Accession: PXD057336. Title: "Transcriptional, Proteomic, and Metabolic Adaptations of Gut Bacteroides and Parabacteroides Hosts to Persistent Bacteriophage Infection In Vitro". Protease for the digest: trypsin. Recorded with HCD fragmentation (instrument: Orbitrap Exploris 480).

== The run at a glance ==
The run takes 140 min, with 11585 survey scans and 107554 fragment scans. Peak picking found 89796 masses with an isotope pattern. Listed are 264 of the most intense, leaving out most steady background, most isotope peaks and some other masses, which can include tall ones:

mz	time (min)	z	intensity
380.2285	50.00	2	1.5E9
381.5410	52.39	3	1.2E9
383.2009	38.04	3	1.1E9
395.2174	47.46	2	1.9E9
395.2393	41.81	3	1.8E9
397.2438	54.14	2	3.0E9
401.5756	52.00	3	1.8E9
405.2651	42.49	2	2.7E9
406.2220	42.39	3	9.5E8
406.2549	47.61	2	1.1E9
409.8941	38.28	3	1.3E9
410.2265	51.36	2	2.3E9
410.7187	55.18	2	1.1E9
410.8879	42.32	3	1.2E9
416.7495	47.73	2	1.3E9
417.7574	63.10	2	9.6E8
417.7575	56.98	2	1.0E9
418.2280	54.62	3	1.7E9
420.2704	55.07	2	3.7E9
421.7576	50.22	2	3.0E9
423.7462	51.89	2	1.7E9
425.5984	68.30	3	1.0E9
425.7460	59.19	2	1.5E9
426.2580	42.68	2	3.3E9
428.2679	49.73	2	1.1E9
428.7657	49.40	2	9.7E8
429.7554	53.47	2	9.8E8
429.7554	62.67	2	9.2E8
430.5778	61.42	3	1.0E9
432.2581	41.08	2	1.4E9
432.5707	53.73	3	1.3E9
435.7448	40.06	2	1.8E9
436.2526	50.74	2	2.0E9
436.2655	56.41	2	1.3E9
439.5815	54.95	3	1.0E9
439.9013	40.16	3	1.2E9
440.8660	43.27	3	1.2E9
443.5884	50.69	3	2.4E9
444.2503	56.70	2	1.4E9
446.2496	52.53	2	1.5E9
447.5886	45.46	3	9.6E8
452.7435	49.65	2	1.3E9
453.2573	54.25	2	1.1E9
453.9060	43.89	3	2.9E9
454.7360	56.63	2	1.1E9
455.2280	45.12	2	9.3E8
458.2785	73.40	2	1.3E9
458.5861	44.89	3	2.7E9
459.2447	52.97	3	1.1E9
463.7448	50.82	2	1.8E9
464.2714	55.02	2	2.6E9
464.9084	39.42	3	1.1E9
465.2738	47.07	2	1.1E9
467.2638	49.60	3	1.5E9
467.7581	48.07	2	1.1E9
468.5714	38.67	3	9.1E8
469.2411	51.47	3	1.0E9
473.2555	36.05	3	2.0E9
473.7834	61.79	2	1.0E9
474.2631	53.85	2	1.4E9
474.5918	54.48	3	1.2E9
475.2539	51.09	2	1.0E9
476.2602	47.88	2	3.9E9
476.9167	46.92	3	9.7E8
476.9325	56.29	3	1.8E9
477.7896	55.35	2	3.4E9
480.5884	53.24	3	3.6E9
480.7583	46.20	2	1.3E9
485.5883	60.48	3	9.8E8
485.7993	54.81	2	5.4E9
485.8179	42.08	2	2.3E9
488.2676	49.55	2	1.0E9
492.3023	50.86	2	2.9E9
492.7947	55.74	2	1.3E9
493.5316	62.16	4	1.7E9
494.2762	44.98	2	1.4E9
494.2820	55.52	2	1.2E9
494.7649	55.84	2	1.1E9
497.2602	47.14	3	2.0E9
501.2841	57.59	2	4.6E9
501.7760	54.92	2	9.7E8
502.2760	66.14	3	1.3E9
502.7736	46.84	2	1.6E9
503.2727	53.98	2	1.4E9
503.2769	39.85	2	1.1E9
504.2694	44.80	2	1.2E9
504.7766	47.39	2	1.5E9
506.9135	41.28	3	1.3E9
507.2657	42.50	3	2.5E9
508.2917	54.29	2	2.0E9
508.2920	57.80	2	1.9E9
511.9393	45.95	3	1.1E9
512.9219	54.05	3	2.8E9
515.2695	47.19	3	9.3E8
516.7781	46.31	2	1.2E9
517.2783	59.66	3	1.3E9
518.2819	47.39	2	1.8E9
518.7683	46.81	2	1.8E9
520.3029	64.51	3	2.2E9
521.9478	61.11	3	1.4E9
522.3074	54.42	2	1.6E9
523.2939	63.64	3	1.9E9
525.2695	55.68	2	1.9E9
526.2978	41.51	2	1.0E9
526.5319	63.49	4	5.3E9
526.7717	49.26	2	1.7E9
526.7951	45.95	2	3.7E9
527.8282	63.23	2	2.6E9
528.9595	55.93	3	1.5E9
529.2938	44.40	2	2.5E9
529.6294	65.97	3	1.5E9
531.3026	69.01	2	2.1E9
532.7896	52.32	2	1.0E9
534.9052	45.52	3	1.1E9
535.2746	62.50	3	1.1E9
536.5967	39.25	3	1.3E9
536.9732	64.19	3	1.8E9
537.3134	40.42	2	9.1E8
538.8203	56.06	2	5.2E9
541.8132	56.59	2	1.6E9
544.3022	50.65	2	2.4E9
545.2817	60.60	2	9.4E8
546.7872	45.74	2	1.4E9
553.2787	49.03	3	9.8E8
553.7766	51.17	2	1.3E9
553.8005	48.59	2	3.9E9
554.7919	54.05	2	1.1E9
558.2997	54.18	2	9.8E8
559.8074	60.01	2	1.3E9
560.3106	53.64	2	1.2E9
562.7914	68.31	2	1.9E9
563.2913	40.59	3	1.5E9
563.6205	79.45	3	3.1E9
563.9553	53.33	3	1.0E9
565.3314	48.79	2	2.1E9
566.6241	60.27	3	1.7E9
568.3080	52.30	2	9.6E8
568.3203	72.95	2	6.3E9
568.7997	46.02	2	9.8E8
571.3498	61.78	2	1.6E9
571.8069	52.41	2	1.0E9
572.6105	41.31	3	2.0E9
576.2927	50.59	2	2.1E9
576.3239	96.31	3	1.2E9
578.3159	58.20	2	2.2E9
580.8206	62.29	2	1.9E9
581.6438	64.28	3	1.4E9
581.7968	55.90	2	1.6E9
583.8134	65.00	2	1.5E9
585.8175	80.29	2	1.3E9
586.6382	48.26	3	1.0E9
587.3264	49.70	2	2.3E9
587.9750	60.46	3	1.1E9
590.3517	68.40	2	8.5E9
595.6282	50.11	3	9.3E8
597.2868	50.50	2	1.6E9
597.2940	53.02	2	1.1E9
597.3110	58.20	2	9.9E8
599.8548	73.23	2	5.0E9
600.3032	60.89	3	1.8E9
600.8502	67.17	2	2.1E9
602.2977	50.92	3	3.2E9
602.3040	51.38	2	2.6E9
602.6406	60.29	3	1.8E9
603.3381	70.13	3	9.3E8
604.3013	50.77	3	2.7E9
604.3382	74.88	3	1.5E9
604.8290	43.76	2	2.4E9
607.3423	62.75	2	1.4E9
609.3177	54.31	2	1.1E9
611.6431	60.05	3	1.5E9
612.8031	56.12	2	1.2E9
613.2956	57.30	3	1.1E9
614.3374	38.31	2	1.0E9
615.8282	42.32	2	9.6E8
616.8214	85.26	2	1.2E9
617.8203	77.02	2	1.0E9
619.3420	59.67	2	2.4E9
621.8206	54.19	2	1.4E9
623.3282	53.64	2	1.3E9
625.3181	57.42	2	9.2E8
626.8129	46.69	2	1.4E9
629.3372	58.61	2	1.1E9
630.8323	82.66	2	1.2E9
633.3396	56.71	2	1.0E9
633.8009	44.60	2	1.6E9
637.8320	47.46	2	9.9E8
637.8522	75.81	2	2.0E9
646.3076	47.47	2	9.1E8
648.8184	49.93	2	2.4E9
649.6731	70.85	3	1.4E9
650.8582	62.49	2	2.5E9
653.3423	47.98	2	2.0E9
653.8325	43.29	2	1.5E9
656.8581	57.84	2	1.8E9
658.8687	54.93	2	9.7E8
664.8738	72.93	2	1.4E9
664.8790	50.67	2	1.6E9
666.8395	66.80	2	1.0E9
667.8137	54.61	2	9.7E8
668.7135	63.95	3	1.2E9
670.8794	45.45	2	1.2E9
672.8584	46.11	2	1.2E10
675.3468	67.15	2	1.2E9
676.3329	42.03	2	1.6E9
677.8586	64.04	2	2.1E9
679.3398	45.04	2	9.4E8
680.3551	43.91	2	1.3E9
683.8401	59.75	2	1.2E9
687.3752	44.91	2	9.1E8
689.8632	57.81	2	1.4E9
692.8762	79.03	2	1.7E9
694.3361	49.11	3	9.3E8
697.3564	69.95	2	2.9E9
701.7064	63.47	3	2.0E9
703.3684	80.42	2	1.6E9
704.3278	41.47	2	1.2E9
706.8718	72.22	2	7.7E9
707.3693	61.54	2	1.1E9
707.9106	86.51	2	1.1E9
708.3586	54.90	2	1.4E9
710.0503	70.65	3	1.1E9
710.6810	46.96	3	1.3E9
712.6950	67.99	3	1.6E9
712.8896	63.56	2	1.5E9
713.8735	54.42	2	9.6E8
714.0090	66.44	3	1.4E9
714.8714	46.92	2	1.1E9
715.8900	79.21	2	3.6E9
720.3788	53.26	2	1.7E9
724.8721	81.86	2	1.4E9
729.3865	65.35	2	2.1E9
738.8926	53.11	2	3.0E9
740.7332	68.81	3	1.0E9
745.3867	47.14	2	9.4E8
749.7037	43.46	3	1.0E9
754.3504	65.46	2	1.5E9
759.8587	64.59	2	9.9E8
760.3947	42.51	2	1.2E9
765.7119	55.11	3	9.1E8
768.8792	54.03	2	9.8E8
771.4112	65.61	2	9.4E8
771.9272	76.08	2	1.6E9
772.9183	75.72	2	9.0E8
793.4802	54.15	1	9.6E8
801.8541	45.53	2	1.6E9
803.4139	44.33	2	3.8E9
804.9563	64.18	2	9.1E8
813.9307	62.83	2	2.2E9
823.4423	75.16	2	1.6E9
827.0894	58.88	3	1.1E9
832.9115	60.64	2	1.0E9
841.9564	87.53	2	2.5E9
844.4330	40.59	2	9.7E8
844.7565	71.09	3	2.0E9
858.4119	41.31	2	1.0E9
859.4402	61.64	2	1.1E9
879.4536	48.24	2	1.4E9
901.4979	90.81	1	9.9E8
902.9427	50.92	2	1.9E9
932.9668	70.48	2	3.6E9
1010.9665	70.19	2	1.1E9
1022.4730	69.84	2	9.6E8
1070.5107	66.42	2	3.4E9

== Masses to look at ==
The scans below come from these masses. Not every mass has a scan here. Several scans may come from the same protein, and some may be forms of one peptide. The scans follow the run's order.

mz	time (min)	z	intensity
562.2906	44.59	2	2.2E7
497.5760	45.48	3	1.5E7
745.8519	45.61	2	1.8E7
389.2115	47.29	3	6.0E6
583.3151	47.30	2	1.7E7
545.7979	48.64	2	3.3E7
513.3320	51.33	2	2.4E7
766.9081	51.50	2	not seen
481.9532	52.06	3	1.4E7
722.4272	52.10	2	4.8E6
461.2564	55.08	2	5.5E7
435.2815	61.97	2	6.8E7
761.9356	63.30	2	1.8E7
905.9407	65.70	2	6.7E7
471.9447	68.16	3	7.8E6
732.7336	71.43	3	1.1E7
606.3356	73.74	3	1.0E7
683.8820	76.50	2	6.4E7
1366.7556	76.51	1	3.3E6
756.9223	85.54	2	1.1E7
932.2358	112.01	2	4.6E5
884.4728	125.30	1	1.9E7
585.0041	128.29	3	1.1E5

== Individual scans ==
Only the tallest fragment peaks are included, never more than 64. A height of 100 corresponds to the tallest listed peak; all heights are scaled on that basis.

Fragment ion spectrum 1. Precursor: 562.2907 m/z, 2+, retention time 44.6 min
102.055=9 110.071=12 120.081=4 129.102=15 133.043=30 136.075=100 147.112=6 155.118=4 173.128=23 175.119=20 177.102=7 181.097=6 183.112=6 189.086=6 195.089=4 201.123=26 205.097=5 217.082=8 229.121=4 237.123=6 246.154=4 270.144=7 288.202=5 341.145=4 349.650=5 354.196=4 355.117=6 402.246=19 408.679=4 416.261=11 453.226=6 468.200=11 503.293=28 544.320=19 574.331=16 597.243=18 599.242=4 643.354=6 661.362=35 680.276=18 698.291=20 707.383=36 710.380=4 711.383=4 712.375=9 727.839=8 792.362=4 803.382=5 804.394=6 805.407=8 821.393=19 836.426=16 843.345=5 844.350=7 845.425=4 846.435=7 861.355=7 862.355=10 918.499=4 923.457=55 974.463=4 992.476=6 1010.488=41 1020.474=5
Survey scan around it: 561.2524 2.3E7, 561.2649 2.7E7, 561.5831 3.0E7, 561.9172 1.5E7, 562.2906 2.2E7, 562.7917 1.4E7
Top candidate: LSSEYQQLR
Certainty: 0.99
Protein: Methionine synthase (metH_2, A0A6N2T0C2, Bacteroides intestinalis)
Fragment matches: 175.119 -> y1 +R; 288.202 -> y2 +L; 416.261 -> y3 +Q; 544.320 -> y4 +Q; 707.383 -> y5 +Y; 354.196 -> y5++; 836.426 -> y6 +E; 923.457 -> y7 +S; 1010.488 -> y8 +S; 201.123 -> b2 +LS; 453.226 -> y7-H2O++; 992.476 -> y8-H2O; 183.112 -> b2-H2O; 270.144 -> b3-H2O; 173.128 -> a2; 189.086 -> int SE-CO; 217.082 -> int SE; 102.055 -> imm(E); 136.075 -> imm(Y)

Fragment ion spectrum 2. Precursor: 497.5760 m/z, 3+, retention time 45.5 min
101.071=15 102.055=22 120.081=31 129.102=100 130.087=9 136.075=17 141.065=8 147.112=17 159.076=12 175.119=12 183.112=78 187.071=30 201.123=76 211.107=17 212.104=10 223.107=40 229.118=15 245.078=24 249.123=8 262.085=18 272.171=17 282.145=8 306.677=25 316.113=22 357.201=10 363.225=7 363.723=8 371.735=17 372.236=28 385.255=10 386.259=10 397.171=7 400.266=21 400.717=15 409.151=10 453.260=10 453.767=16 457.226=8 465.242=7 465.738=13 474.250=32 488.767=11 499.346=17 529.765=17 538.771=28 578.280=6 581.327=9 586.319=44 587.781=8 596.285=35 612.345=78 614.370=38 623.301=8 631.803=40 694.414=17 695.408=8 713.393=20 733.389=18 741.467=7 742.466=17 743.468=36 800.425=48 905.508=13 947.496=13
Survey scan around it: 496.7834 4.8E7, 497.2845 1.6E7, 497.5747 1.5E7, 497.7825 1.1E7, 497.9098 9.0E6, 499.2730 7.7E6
Top candidate: EVADEFSTPDKPR
Certainty: 0.99
Protein: Methionine synthase (metH_2, A0A6N2T0C2, Bacteroides intestinalis)
Fragment matches: 175.119 -> y1 +R; 272.171 -> y2 +P; 400.266 -> y3 +K; 612.345 -> y5 +PD; 306.677 -> y5++; 713.393 -> y6 +T; 357.201 -> y6++; 800.425 -> y7 +S; 400.717 -> y7++; 947.496 -> y8 +F; 474.250 -> y8++; 538.771 -> y9++ +E; 596.285 -> y10++ +D; 631.803 -> y11++ +A; 229.118 -> b2 +EV; 465.242 -> y8-H2O++; 465.738 -> y8-NH3++; 529.765 -> y9-H2O++; 211.107 -> b2-H2O; 282.145 -> b3-H2O; 397.171 -> b4-H2O; 102.055 -> a1; 201.123 -> a2; 159.076 -> int AD-CO; 187.071 -> int AD; 245.078 -> int DE; 316.113 -> int ADE; 120.081 -> imm(F)

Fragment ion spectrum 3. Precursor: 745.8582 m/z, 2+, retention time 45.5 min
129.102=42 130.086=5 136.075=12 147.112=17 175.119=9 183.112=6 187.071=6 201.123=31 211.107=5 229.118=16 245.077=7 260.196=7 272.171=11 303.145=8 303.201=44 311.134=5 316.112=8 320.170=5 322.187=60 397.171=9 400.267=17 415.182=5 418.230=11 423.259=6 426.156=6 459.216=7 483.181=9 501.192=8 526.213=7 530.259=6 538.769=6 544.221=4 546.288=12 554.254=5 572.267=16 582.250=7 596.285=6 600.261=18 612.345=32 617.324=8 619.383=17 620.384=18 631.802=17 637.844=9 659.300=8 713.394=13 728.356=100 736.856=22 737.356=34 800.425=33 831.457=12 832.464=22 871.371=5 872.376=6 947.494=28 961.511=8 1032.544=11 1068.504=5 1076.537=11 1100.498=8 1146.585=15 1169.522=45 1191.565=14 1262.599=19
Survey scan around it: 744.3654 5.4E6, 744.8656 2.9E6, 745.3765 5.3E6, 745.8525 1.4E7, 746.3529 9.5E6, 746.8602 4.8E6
The same neutral mass as scan 2, at another charge and at about the same time. Recurring here: that scan's y3, y5, y6, y7, y8, y9++, y10++ and y11++.
Top candidate: EVADEFSTPDKPR
Certainty: 0.99
Protein: Methionine synthase (metH_2, A0A6N2T0C2, Bacteroides intestinalis)
Fragment matches: 175.119 -> y1 +R; 272.171 -> y2 +P; 400.267 -> y3 +K; 612.345 -> y5 +PD; 713.394 -> y6 +T; 800.425 -> y7 +S; 947.494 -> y8 +F; 1076.537 -> y9 +E; 538.769 -> y9++; 1191.565 -> y10 +D; 596.285 -> y10++; 1262.599 -> y11 +A; 631.802 -> y11++; 229.118 -> b2 +EV; 415.182 -> b4 +AD; 544.221 -> b5 +E; 530.259 -> y9-NH3++; 211.107 -> b2-H2O; 397.171 -> b4-H2O; 526.213 -> b5-H2O; 201.123 -> a2; 736.856 -> parent-H2O++; 316.112 -> int ADE; 737.356 -> parent-H2O++ iso1
Likely also present: TDKNAEPDPVYIK, 2+, precursor 745.38. Ions: 147.112 -> y1; 260.196 -> y2; 423.259 -> y3; 459.216 -> b4; 619.383 -> y5; 659.300 -> b6; 831.457 -> y7

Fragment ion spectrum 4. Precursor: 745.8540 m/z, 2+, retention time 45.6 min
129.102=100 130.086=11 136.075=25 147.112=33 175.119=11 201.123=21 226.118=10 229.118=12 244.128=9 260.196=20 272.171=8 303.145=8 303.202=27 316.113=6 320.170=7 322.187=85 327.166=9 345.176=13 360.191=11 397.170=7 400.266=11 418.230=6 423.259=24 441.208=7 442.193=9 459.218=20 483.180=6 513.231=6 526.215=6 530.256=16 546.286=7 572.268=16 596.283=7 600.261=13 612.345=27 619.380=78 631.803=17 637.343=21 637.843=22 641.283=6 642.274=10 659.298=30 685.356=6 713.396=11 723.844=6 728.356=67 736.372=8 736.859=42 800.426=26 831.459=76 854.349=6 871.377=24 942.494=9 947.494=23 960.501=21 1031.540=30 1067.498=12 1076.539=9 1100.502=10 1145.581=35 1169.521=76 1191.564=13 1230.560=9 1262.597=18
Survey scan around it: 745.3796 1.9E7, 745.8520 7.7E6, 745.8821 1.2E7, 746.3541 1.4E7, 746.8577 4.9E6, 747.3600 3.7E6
Same precursor as scan 3 and at about the same time. The peaks in common include scan 3's y6, y7, y8, y9, y10, y10++, y11 and y11++.
Top candidate: EVADEFSTPDKPR
Certainty: 0.90
Protein: Methionine synthase (metH_2, A0A6N2T0C2, Bacteroides intestinalis)
Fragment matches: 175.119 -> y1 +R; 272.171 -> y2 +P; 400.266 -> y3 +K; 612.345 -> y5 +PD; 713.396 -> y6 +T; 800.426 -> y7 +S; 947.494 -> y8 +F; 1076.539 -> y9 +E; 1191.564 -> y10 +D; 596.283 -> y10++; 1262.597 -> y11 +A; 631.803 -> y11++; 229.118 -> b2 +EV; 530.256 -> y9-NH3++; 397.170 -> b4-H2O; 526.215 -> b5-H2O; 201.123 -> a2; 736.859 -> parent-H2O++; 316.113 -> int ADE
Likely also present: TDKNAEPDPVYIK, 2+, precursor 745.38. Ions: 147.112 -> y1; 260.196 -> y2; 345.176 -> b3; 423.259 -> y3; 459.218 -> b4; 619.380 -> y5; 659.298 -> b6; 831.459 -> y7; 871.377 -> b8; 960.501 -> y8; 1031.540 -> y9; 1067.498 -> b10; 1145.581 -> y10; 1230.560 -> b11

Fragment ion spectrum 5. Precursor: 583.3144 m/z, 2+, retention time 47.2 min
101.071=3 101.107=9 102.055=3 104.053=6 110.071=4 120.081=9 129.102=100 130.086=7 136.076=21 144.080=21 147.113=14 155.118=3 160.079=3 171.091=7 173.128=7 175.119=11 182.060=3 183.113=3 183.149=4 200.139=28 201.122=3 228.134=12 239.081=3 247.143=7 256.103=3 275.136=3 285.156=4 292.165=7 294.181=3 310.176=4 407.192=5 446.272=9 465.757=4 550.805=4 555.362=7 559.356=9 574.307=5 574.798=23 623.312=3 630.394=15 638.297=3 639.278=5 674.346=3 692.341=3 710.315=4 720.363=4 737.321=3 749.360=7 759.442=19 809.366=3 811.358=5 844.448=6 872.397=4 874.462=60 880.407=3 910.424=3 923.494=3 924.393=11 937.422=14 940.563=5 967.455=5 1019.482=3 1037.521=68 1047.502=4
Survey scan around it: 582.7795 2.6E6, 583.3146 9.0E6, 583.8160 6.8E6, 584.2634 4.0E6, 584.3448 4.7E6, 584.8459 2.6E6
Top candidate: KYDEALSIAR
Certainty: 0.99
Protein: Methionine synthase (metH_2, A0A6N2T0C2, Bacteroides intestinalis)
Fragment matches: 175.119 -> y1 +R; 446.272 -> y4 +SIA; 559.356 -> y5 +L; 630.394 -> y6 +A; 759.442 -> y7 +E; 874.462 -> y8 +D; 1037.521 -> y9 +Y; 292.165 -> b2 +KY; 407.192 -> b3 +D; 720.363 -> b6 +EAL; 275.136 -> b2-NH3; 101.107 -> a1; 574.307 -> parent-H2O++; 574.798 -> parent-NH3++; 173.128 -> int LS-CO; 183.113 -> int LS-H2O; 201.122 -> int LS; 102.055 -> imm(E); 136.076 -> imm(Y)
Likely also present: NLGMGC[+57.0215]ASVAGK, 2+, precursor 582.78. Ions: 147.113 -> y1; 228.134 -> b2; 285.156 -> b3; 692.341 -> y7; 749.360 -> y8; 937.422 -> y10

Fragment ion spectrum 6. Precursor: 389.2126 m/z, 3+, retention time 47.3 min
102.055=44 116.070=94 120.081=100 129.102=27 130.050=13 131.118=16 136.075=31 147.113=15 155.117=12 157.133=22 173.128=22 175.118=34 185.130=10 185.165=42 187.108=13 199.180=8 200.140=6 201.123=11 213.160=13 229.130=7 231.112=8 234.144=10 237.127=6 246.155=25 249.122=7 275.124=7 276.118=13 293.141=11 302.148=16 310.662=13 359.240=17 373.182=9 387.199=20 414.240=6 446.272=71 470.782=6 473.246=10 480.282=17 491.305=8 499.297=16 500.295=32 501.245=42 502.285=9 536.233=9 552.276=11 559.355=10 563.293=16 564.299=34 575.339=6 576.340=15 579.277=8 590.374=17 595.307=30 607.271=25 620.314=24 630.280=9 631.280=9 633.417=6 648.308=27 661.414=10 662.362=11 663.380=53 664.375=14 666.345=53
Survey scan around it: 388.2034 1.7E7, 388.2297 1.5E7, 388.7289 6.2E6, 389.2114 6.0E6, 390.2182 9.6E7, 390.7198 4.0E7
Same neutral mass as scan 5, at another charge and at about the same time. The peaks in common include that scan's y1, y4 and y5.
Top candidate: KYDEALSIAR
Certainty: 0.99
Protein: Methionine synthase (metH_2, A0A6N2T0C2, Bacteroides intestinalis)
Fragment matches: 175.118 -> y1 +R; 246.155 -> y2 +A; 359.240 -> y3 +I; 446.272 -> y4 +S; 559.355 -> y5 +L; 536.233 -> b4; 607.271 -> b5 +A; 229.130 -> y2-NH3; 579.277 -> a5; 102.055 -> imm(E); 136.075 -> imm(Y)

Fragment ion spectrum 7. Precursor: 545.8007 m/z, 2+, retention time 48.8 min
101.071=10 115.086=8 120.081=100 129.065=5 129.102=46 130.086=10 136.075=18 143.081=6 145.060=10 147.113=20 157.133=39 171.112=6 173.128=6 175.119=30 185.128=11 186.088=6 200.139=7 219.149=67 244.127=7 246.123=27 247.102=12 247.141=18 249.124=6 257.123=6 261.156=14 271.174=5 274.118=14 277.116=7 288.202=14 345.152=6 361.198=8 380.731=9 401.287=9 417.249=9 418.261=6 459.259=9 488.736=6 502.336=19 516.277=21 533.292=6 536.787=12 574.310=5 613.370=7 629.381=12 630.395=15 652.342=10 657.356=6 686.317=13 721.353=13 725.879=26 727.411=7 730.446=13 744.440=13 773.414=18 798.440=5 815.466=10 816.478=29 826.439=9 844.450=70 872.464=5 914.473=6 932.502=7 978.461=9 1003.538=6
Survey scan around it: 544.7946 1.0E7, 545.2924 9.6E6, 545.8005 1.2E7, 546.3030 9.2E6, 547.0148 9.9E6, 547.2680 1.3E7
Top candidate: FVAGSIGPTNK
Certainty: 0.99
Protein: Methionine synthase (metH_2, A0A6N2T0C2, Bacteroides intestinalis)
Fragment matches: 147.113 -> y1 +K; 261.156 -> y2 +N; 459.259 -> y4 +PT; 516.277 -> y5 +G; 773.414 -> y8 +GSI; 844.450 -> y9 +A; 247.141 -> b2 +FV; 129.102 -> y1-H2O; 130.086 -> y1-NH3; 244.127 -> y2-NH3; 826.439 -> y9-H2O; 219.149 -> a2; 536.787 -> parent-H2O++; 120.081 -> imm(F)

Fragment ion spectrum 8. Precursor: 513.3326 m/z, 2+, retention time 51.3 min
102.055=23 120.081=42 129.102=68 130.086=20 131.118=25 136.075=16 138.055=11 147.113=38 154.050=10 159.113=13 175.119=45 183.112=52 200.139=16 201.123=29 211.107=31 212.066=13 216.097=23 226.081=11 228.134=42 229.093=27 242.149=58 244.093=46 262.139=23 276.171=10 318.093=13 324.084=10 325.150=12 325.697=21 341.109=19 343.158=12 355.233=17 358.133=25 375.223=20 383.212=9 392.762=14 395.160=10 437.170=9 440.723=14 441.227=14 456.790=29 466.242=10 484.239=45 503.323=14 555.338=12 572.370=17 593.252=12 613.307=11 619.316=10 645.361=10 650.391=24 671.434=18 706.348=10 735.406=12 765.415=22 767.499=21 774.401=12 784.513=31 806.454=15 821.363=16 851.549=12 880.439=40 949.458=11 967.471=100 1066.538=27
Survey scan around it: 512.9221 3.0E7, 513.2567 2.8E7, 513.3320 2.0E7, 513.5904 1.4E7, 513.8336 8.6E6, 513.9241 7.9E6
Top candidate: IQLVGALRR
Certainty: 0.80
Protein: Beta sliding clamp (dnaN, A0A3E4I5F8, Bacteroides intestinalis), if the peptide is right
Fragment matches: 175.119 -> y1 +R; 671.434 -> y6; 784.513 -> y7 +L; 392.762 -> y7++; 456.790 -> y8++ +Q; 242.149 -> b2 +IQ; 355.233 -> b3 +L; 851.549 -> b8; 555.338 -> y5-NH3
Likely also present: LNNEVSDDFKLDK, 3+, precursor 512.92. Ions: 147.113 -> y1; 228.134 -> b2; 262.139 -> y2; 375.223 -> y3; 650.391 -> y5; 765.415 -> y6; 880.439 -> y7; 967.471 -> y8; 1066.538 -> y9

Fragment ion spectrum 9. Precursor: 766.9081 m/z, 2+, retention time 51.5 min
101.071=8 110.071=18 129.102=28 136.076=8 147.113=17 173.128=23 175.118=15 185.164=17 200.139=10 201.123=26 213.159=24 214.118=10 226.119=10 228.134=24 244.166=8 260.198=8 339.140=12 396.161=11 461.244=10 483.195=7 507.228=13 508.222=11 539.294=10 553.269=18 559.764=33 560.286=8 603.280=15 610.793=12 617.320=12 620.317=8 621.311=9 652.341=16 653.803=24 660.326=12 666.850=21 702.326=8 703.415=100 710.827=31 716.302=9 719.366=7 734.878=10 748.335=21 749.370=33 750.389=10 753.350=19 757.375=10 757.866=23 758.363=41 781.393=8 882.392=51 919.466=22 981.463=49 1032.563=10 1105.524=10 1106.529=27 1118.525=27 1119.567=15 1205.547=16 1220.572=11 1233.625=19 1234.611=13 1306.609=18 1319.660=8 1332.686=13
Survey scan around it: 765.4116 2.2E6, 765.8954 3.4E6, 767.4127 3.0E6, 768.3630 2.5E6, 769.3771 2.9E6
Top candidate: SIVNSISLKEGEEK
Certainty: 0.90
Protein: Methionine synthase (metH_2, A0A6N2T0C2, Bacteroides intestinalis)
Fragment matches: 147.113 -> y1 +K; 719.366 -> y6; 919.466 -> y8 +SL; 1032.563 -> y9 +I; 1233.625 -> y11 +NS; 617.320 -> y11++; 1332.686 -> y12 +V; 666.850 -> y12++; 201.123 -> b2 +SI; 129.102 -> y1-H2O; 702.326 -> y6-NH3; 173.128 -> a2

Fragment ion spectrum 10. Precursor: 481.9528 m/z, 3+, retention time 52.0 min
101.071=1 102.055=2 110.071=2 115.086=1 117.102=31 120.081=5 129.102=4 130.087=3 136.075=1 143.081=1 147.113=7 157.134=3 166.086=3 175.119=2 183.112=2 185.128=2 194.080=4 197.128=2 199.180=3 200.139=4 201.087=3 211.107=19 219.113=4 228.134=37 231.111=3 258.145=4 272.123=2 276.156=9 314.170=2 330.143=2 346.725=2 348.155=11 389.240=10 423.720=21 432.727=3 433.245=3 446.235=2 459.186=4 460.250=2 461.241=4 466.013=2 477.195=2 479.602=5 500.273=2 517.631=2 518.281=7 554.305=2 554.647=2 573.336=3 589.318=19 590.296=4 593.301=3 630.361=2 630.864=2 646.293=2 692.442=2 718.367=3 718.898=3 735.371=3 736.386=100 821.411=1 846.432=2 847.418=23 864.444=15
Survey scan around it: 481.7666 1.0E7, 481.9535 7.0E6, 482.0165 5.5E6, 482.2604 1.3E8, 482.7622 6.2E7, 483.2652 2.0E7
Top candidate: IAPVYHAPVVHLK
Certainty: 0.90
Protein: Methionine synthase (metH_2, A0A6N2T0C2, Bacteroides intestinalis)
Fragment matches: 147.113 -> y1 +K; 692.442 -> y6; 346.725 -> y6++; 630.361 -> y11++; 185.128 -> b2 +IA; 129.102 -> y1-H2O; 130.087 -> y1-NH3; 157.134 -> a2; 110.071 -> imm(H); 136.075 -> imm(Y); 630.864 -> y11++ iso1
Likely also present: VQFAEIEK, 2+, precursor 482.26. Ions: 228.134 -> b2; 276.156 -> y2; 389.240 -> y3; 446.235 -> b4; 518.281 -> y4; 589.318 -> y5; 736.386 -> y6; 864.444 -> y7

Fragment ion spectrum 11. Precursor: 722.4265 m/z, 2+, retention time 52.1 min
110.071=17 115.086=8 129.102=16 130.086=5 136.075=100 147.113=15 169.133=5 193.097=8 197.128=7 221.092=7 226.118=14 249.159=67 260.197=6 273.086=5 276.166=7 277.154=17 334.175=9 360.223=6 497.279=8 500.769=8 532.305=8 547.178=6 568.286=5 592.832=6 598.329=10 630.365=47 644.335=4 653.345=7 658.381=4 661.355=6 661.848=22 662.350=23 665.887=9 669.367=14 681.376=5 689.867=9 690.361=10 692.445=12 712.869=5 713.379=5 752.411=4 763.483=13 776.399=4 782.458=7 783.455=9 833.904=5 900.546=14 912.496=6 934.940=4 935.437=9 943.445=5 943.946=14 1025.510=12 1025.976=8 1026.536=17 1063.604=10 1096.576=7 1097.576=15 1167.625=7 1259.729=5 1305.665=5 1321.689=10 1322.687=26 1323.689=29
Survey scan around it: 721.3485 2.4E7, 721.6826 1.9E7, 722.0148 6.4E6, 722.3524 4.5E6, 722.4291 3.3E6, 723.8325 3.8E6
The same neutral mass as scan 10, in a different charge state and at about the same time. The peaks in common include scan 10's y1, y6 and y11++.
Top candidate: IAPVYHAPVVHLK
Certainty: 0.99
Protein: Methionine synthase (metH_2, A0A6N2T0C2, Bacteroides intestinalis)
Fragment matches: 147.113 -> y1 +K; 260.197 -> y2 +L; 692.445 -> y6; 763.483 -> y7 +A; 900.546 -> y8 +H; 1063.604 -> y9 +Y; 532.305 -> y9++; 1259.729 -> y11 +PV; 630.365 -> y11++; 665.887 -> y12++ +A; 681.376 -> b6; 752.411 -> b7 +A; 592.832 -> b11++; 129.102 -> y1-H2O; 130.086 -> y1-NH3; 568.286 -> int PVYHA; 110.071 -> imm(H); 136.075 -> imm(Y)
Likely also present: IYGYDNNPQANEIATHNVK, 3+, precursor 721.01. Ions: 277.154 -> b2; 334.175 -> b3; 360.223 -> y3; 497.279 -> y4; 598.329 -> y5; 669.367 -> y6; 1096.576 -> y10; 1321.689 -> y12

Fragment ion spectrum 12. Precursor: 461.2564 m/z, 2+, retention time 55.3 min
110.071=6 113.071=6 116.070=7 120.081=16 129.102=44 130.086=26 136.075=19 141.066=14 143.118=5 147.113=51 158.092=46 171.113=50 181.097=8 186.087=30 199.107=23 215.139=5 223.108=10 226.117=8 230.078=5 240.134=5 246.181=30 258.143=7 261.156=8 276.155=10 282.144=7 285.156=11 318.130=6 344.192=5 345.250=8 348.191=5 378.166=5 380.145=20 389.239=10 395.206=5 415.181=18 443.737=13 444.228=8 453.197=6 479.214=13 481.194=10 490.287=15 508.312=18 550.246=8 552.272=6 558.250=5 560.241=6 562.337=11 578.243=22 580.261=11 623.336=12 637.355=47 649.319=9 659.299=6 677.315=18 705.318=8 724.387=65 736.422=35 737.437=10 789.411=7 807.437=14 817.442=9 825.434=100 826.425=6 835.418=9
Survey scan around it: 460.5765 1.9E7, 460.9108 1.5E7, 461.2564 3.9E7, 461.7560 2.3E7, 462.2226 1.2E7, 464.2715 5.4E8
Top candidate: NAVFTLEK
Certainty: 0.99
Protein: Beta sliding clamp (dnaN, A0A3E4I5F8, Bacteroides intestinalis)
Fragment matches: 147.113 -> y1 +K; 276.155 -> y2 +E; 389.239 -> y3 +L; 490.287 -> y4 +T; 637.355 -> y5 +F; 736.422 -> y6 +V; 186.087 -> b2 +NA; 285.156 -> b3 +V; 129.102 -> y1-H2O; 130.086 -> y1-NH3; 258.143 -> y2-H2O; 158.092 -> a2; 348.191 -> int VFT; 120.081 -> imm(F)

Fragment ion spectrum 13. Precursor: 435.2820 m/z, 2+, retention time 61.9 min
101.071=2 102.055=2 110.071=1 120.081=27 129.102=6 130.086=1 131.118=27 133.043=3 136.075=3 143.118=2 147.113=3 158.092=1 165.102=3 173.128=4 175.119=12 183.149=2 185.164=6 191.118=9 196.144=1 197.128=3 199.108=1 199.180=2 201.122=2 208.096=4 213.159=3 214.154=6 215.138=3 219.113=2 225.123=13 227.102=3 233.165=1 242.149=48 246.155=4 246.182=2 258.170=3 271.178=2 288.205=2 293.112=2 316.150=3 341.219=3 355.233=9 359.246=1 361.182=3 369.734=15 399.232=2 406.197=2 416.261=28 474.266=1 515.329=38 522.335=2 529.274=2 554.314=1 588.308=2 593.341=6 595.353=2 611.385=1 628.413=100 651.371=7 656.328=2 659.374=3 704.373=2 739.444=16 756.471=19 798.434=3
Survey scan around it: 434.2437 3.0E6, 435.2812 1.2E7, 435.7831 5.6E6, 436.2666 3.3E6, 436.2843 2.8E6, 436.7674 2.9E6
Top candidate: IQLVGALR
Certainty: 0.99
Protein: Beta sliding clamp (dnaN, A0A3E4I5F8, Bacteroides intestinalis)
Fragment matches: 175.119 -> y1 +R; 288.205 -> y2 +L; 416.261 -> y4 +GA; 515.329 -> y5 +V; 258.170 -> y5++; 628.413 -> y6 +L; 756.471 -> y7 +Q; 242.149 -> b2 +IQ; 355.233 -> b3 +L; 158.092 -> y1-NH3; 271.178 -> y2-NH3; 399.232 -> y4-NH3; 611.385 -> y6-NH3; 739.444 -> y7-NH3; 225.123 -> b2-NH3; 214.154 -> a2; 185.164 -> int LV-CO; 213.159 -> int LV; 341.219 -> int QLV; 101.071 -> imm(Q)

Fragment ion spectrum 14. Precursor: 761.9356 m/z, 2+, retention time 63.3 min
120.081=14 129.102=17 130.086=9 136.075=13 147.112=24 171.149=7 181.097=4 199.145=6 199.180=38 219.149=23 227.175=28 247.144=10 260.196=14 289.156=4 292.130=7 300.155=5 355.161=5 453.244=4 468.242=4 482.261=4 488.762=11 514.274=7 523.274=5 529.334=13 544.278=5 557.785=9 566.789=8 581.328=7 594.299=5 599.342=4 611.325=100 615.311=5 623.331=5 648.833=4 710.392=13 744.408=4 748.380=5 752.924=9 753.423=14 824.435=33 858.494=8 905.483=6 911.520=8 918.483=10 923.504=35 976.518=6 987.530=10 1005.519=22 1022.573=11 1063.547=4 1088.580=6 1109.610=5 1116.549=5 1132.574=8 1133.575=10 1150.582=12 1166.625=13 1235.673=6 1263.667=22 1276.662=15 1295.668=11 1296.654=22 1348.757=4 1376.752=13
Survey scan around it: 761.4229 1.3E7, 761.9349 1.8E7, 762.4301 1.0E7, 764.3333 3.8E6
Top candidate: RVSIFSSQASSLIK
Certainty: 0.90
Protein: Beta sliding clamp (dnaN, A0A3E4I5F8, Bacteroides intestinalis)
Fragment matches: 147.112 -> y1 +K; 260.196 -> y2 +I; 905.483 -> b8; 453.244 -> b8++; 976.518 -> b9 +A; 488.762 -> b9++; 1063.547 -> b10 +S; 1150.582 -> b11 +S; 1263.667 -> b12 +L; 1376.752 -> b13 +I; 129.102 -> y1-H2O; 130.086 -> y1-NH3; 529.334 -> y5-H2O; 523.274 -> b10-H2O++; 1132.574 -> b11-H2O; 566.789 -> b11-H2O++; 623.331 -> b12-H2O++; 1235.673 -> a12; 1348.757 -> a13; 752.924 -> parent-H2O++; 753.423 -> parent-NH3++; 120.081 -> imm(F); 1133.575 -> b11-H2O iso1
Likely also present: LLEGSVVNVPPQGGR, 2+, precursor 761.42. Ions: 227.175 -> b2; 514.274 -> y5; 599.342 -> b6; 611.325 -> y6; 710.392 -> y7; 824.435 -> y8; 911.520 -> b9; 923.504 -> y9; 1022.573 -> y10; 1109.610 -> y11; 1166.625 -> y12; 1295.668 -> y13

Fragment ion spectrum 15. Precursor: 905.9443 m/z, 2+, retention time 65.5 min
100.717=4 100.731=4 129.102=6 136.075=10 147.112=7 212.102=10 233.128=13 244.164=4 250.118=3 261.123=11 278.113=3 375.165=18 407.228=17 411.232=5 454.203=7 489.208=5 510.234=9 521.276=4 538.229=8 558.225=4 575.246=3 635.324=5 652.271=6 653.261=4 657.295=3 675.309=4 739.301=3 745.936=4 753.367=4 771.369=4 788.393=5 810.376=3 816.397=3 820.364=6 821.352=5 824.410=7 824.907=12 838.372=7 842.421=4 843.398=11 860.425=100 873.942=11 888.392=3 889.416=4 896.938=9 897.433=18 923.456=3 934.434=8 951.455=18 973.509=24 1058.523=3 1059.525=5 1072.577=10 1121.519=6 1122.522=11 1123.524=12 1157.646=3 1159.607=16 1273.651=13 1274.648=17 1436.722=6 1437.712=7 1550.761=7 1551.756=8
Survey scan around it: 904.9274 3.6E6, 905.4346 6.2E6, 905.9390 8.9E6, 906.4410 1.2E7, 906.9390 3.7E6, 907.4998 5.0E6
Top candidate: YPNYNSVIPQNNPYK
Certainty: 0.99
Protein: Beta sliding clamp (dnaN, A0A3E4I5F8, Bacteroides intestinalis)
Fragment matches: 147.112 -> y1 +K; 407.228 -> y3 +PY; 521.276 -> y4 +N; 860.425 -> y7 +PQN; 973.509 -> y8 +I; 1072.577 -> y9 +V; 1159.607 -> y10 +S; 1273.651 -> y11 +N; 1436.722 -> y12 +Y; 1550.761 -> y13 +N; 824.410 -> y14++ +P; 261.123 -> b2 +YP; 375.165 -> b3 +N; 538.229 -> b4 +Y; 652.271 -> b5 +N; 739.301 -> b6 +S; 838.372 -> b7 +V; 951.455 -> b8 +I; 129.102 -> y1-H2O; 843.398 -> y7-NH3; 820.364 -> b7-H2O; 821.352 -> b7-NH3; 934.434 -> b8-NH3; 233.128 -> a2; 510.234 -> a4; 810.376 -> a7; 923.456 -> a8; 896.938 -> parent-H2O++; 897.433 -> parent-NH3++; 212.102 -> int PN; 250.118 -> int NY-CO; 278.113 -> int NY; 454.203 -> int PQNN; 489.208 -> int PNYN; 675.309 -> int PNYNSV; 136.075 -> imm(Y); 824.907 -> y14++ iso1; 1274.648 -> y11 iso1; 1551.756 -> y13 iso1

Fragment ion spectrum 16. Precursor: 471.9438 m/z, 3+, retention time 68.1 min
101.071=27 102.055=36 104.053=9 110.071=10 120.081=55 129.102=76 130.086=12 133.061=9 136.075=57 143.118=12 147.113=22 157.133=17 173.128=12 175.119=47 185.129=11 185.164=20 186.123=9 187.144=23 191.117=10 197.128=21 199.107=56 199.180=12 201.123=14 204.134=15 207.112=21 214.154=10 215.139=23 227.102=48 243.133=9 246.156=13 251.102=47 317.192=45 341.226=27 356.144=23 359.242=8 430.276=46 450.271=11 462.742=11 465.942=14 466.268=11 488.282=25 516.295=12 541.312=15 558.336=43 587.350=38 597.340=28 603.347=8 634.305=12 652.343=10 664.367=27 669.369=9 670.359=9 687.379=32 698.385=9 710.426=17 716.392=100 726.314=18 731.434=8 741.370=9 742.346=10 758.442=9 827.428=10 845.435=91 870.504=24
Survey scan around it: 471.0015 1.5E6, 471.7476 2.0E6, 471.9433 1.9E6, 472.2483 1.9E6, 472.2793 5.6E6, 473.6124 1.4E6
Top candidate: QLKPFLEQLAAR
Certainty: 0.99
Protein: Methionine synthase (metH_2, A0A6N2T0C2, Bacteroides intestinalis)
Fragment matches: 175.119 -> y1 +R; 246.156 -> y2 +A; 317.192 -> y3 +A; 430.276 -> y4 +L; 558.336 -> y5 +Q; 687.379 -> y6 +E; 541.312 -> y5-NH3; 669.369 -> y6-H2O; 450.271 -> b4-NH3; 597.340 -> b5-NH3; 710.426 -> b6-NH3; 101.071 -> a1; 214.154 -> a2; 465.942 -> parent-H2O+++; 466.268 -> parent-NH3+++; 102.055 -> imm(E); 120.081 -> imm(F)

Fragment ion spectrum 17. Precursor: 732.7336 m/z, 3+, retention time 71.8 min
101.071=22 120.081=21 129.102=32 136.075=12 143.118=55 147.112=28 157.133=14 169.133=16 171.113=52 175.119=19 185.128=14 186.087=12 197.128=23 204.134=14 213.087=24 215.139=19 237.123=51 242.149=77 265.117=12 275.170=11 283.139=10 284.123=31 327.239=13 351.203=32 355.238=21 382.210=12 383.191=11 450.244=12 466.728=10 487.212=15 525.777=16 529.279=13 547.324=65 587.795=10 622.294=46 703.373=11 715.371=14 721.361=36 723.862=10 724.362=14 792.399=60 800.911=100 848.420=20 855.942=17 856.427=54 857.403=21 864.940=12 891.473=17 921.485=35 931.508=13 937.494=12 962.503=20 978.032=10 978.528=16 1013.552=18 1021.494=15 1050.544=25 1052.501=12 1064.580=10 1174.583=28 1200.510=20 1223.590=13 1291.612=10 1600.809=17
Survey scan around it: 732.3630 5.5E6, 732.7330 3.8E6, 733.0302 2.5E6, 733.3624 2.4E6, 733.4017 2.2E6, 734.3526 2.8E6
Top candidate: AVAILQPVIEAEKQEGSASAGK
Certainty: 0.90
Protein: Methionine synthase (metH_2, A0A6N2T0C2, Bacteroides intestinalis)
Fragment matches: 147.112 -> y1 +K; 204.134 -> y2 +G; 275.170 -> y3 +A; 1291.612 -> y13; 1600.809 -> y16 +PVI; 800.911 -> y16++; 864.940 -> y17++ +Q; 921.485 -> y18++ +L; 978.032 -> y19++ +I; 1013.552 -> y20++ +A; 171.113 -> b2 +AV; 242.149 -> b3 +A; 355.238 -> b4 +I; 129.102 -> y1-H2O; 792.399 -> y16-NH3++; 855.942 -> y17-H2O++; 856.427 -> y17-NH3++; 143.118 -> a2; 327.239 -> a4; 157.133 -> int AI-CO; 169.133 -> int PV-CO; 185.128 -> int AI; 197.128 -> int PV; 101.071 -> imm(Q); 978.528 -> y19++ iso1

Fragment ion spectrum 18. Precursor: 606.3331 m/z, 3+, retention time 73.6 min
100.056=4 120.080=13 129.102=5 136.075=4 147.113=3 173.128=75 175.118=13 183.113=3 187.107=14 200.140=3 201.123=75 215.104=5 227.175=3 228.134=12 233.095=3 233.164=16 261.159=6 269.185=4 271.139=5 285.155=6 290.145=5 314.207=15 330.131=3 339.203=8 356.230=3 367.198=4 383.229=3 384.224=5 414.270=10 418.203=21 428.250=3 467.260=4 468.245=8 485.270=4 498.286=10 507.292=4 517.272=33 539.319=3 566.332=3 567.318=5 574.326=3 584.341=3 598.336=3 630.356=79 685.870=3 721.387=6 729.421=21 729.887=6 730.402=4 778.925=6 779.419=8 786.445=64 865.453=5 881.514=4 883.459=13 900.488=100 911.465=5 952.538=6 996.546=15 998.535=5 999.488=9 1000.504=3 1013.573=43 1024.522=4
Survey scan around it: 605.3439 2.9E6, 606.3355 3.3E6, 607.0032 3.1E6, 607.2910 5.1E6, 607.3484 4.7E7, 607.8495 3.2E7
Top candidate: FIVSSTALSSHLQAISR
Certainty: 0.90
Protein: Beta sliding clamp (dnaN, A0A3E4I5F8, Bacteroides intestinalis)
Fragment matches: 175.118 -> y1 +R; 574.326 -> y5; 998.535 -> y9; 685.870 -> y13++; 778.925 -> y15++ +VS; 261.159 -> b2 +FI; 233.164 -> a2; 120.080 -> imm(F)

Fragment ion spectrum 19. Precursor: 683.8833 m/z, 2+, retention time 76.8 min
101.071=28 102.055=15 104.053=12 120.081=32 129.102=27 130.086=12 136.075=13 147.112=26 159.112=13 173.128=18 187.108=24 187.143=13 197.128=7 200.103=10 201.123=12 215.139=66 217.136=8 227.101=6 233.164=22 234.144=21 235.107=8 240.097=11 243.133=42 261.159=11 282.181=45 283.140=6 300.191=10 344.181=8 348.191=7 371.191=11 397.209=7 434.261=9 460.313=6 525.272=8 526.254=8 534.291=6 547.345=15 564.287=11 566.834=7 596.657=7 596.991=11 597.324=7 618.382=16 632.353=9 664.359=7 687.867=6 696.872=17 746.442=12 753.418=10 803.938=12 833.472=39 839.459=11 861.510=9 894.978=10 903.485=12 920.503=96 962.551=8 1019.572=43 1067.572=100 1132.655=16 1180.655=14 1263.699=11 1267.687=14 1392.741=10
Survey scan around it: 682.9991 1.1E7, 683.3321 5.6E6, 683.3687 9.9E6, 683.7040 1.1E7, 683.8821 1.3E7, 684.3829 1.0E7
Top candidate: VSIFSSQASSLIK
Certainty: 0.99
Protein: Beta sliding clamp (dnaN, A0A3E4I5F8, Bacteroides intestinalis)
Fragment matches: 147.112 -> y1 +K; 460.313 -> y4 +SLI; 547.345 -> y5 +S; 618.382 -> y6 +A; 746.442 -> y7 +Q; 833.472 -> y8 +S; 920.503 -> y9 +S; 1067.572 -> y10 +F; 1180.655 -> y11 +I; 1267.687 -> y12 +S; 187.108 -> b2 +VS; 300.191 -> b3 +I; 534.291 -> b5 +FS; 129.102 -> y1-H2O; 130.086 -> y1-NH3; 903.485 -> y9-NH3; 282.181 -> b3-H2O; 159.112 -> a2; 173.128 -> int SI-CO; 200.103 -> int QA; 201.123 -> int SI; 233.164 -> int IF-CO; 235.107 -> int FS; 261.159 -> int IF; 348.191 -> int SIF; 101.071 -> imm(Q); 120.081 -> imm(F)
Likely also present: LEQATIEMLGTADKITVSK, 3+, precursor 683.37. Ions: 234.144 -> y2; 243.133 -> b2; 371.191 -> b3; 434.261 -> y4; 962.551 -> y9; 1019.572 -> y10; 1132.655 -> y11; 1263.699 -> y12; 1392.741 -> y13

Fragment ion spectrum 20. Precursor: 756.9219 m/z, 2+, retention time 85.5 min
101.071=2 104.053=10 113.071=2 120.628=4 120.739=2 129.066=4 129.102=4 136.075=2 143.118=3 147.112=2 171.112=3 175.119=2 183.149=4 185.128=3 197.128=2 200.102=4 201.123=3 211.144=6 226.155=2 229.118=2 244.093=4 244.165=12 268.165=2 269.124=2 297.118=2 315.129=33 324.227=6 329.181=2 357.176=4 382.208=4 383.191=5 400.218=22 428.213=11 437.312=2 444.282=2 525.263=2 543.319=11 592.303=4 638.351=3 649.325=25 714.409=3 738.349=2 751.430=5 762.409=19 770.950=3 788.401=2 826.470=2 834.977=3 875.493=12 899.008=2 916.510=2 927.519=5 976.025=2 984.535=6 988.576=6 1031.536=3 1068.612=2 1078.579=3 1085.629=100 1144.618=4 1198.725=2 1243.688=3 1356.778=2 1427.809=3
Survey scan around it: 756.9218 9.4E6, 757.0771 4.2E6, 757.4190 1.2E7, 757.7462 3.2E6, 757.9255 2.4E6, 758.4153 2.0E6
Top candidate: AGADIPLLIGGATTSR
Certainty: 0.99
Protein: Methionine synthase (metH_2, A0A6N2T0C2, Bacteroides intestinalis)
Fragment matches: 175.119 -> y1 +R; 592.303 -> y6; 649.325 -> y7 +G; 762.409 -> y8 +I; 875.493 -> y9 +L; 988.576 -> y10 +L; 1085.629 -> y11 +P; 543.319 -> y11++; 129.066 -> b2 +AG; 200.102 -> b3 +A; 315.129 -> b4 +D; 428.213 -> b5 +I; 525.263 -> b6 +P; 638.351 -> b7 +L; 751.430 -> b8 +L; 1068.612 -> y11-NH3; 297.118 -> b4-H2O; 101.071 -> a2; 400.218 -> a5; 183.149 -> int IP-CO; 201.123 -> int DI-CO; 211.144 -> int IP; 229.118 -> int DI; 244.093 -> int GAD; 324.227 -> int IPL; 357.176 -> int GADI; 437.312 -> int IPLL
Likely also present: LGMNGQQIALVLDKQTDSLPK, 3+, precursor 757.08. Ions: 147.112 -> y1; 171.112 -> b2; 244.165 -> y2; 444.282 -> y4; 916.510 -> y8; 1031.536 -> y9; 1144.618 -> y10; 1243.688 -> y11; 1356.778 -> y12; 1427.809 -> y13

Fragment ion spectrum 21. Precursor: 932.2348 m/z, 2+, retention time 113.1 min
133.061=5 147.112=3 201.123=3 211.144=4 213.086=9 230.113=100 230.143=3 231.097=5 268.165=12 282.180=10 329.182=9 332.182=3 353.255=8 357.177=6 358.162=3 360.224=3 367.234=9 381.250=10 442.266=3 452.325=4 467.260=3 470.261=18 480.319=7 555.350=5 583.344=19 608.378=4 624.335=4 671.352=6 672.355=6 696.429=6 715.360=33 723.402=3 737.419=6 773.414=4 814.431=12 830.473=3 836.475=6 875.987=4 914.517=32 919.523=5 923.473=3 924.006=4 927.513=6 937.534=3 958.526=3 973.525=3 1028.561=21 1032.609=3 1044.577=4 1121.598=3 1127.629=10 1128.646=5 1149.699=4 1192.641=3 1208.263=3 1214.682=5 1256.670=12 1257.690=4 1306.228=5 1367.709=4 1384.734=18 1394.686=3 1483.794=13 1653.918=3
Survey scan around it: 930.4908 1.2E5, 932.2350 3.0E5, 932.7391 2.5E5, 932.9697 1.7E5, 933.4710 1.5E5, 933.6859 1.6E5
Top candidate: no peptide assigned
A peptide near this m/z would explain some peaks: EVELSDAYQNTGAQLVK, 2+, precursor 932.97. Ions: 147.112 -> y1; 358.162 -> b3; 830.473 -> y8; 958.526 -> y9; 1121.598 -> y10; 1394.686 -> y13

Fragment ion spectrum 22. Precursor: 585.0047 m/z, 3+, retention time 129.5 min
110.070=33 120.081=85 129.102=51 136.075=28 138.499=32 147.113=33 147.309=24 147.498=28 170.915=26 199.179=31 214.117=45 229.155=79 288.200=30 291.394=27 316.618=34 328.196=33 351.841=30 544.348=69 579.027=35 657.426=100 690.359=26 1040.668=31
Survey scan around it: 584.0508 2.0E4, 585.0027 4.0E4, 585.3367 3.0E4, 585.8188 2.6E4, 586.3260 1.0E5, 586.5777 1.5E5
Top candidate: unidentified

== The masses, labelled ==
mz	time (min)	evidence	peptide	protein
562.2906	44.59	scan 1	LSSEYQQLR	Methionine synthase (A0A6N2T0C2)
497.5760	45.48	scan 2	EVADEFSTPDKPR	Methionine synthase (A0A6N2T0C2)
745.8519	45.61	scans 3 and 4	EVADEFSTPDKPR	Methionine synthase (A0A6N2T0C2)
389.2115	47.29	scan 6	KYDEALSIAR	Methionine synthase (A0A6N2T0C2)
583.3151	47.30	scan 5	KYDEALSIAR	Methionine synthase (A0A6N2T0C2)
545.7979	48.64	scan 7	FVAGSIGPTNK	Methionine synthase (A0A6N2T0C2)
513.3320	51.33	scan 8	IQLVGALRR (uncertain)	dnaN, if the peptide is right
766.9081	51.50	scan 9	SIVNSISLKEGEEK	Methionine synthase (A0A6N2T0C2)
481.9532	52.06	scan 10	IAPVYHAPVVHLK	Methionine synthase (A0A6N2T0C2)
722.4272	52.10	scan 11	IAPVYHAPVVHLK	Methionine synthase (A0A6N2T0C2)
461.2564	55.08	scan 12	NAVFTLEK	dnaN
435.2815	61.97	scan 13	IQLVGALR	dnaN
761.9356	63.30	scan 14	RVSIFSSQASSLIK	dnaN
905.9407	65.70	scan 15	YPNYNSVIPQNNPYK	dnaN
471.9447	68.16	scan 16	QLKPFLEQLAAR	Methionine synthase (A0A6N2T0C2)
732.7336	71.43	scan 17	AVAILQPVIEAEKQEGSASAGK	Methionine synthase (A0A6N2T0C2)
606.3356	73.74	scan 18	FIVSSTALSSHLQAISR	dnaN
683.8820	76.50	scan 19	VSIFSSQASSLIK	dnaN
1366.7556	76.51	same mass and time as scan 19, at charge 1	VSIFSSQASSLIK	dnaN
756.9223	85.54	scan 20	AGADIPLLIGGATTSR	Methionine synthase (A0A6N2T0C2)
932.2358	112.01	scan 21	no label	-
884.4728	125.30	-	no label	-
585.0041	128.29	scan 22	no label	-

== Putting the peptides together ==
- Scans 1, 2, 3, 4, 5, 6, 7, 9, 10, 11, 16, 17 and 20: 9 peptides of Methionine synthase (metH_2, A0A6N2T0C2, Bacteroides intestinalis). These scans cover residues 109-132, 247-258, 373-382, 446-459, 728-749, 825-840, 847-859 and 884-892 of its 916 residues.
- Scans 12, 13, 14, 15, 18 and 19: 6 peptides of Beta sliding clamp (dnaN, A0A3E4I5F8, Bacteroides intestinalis). These scans cover residues 3-19, 224-231, 243-257 and 263-284 of its 374 residues. Scan 8 may belong here too.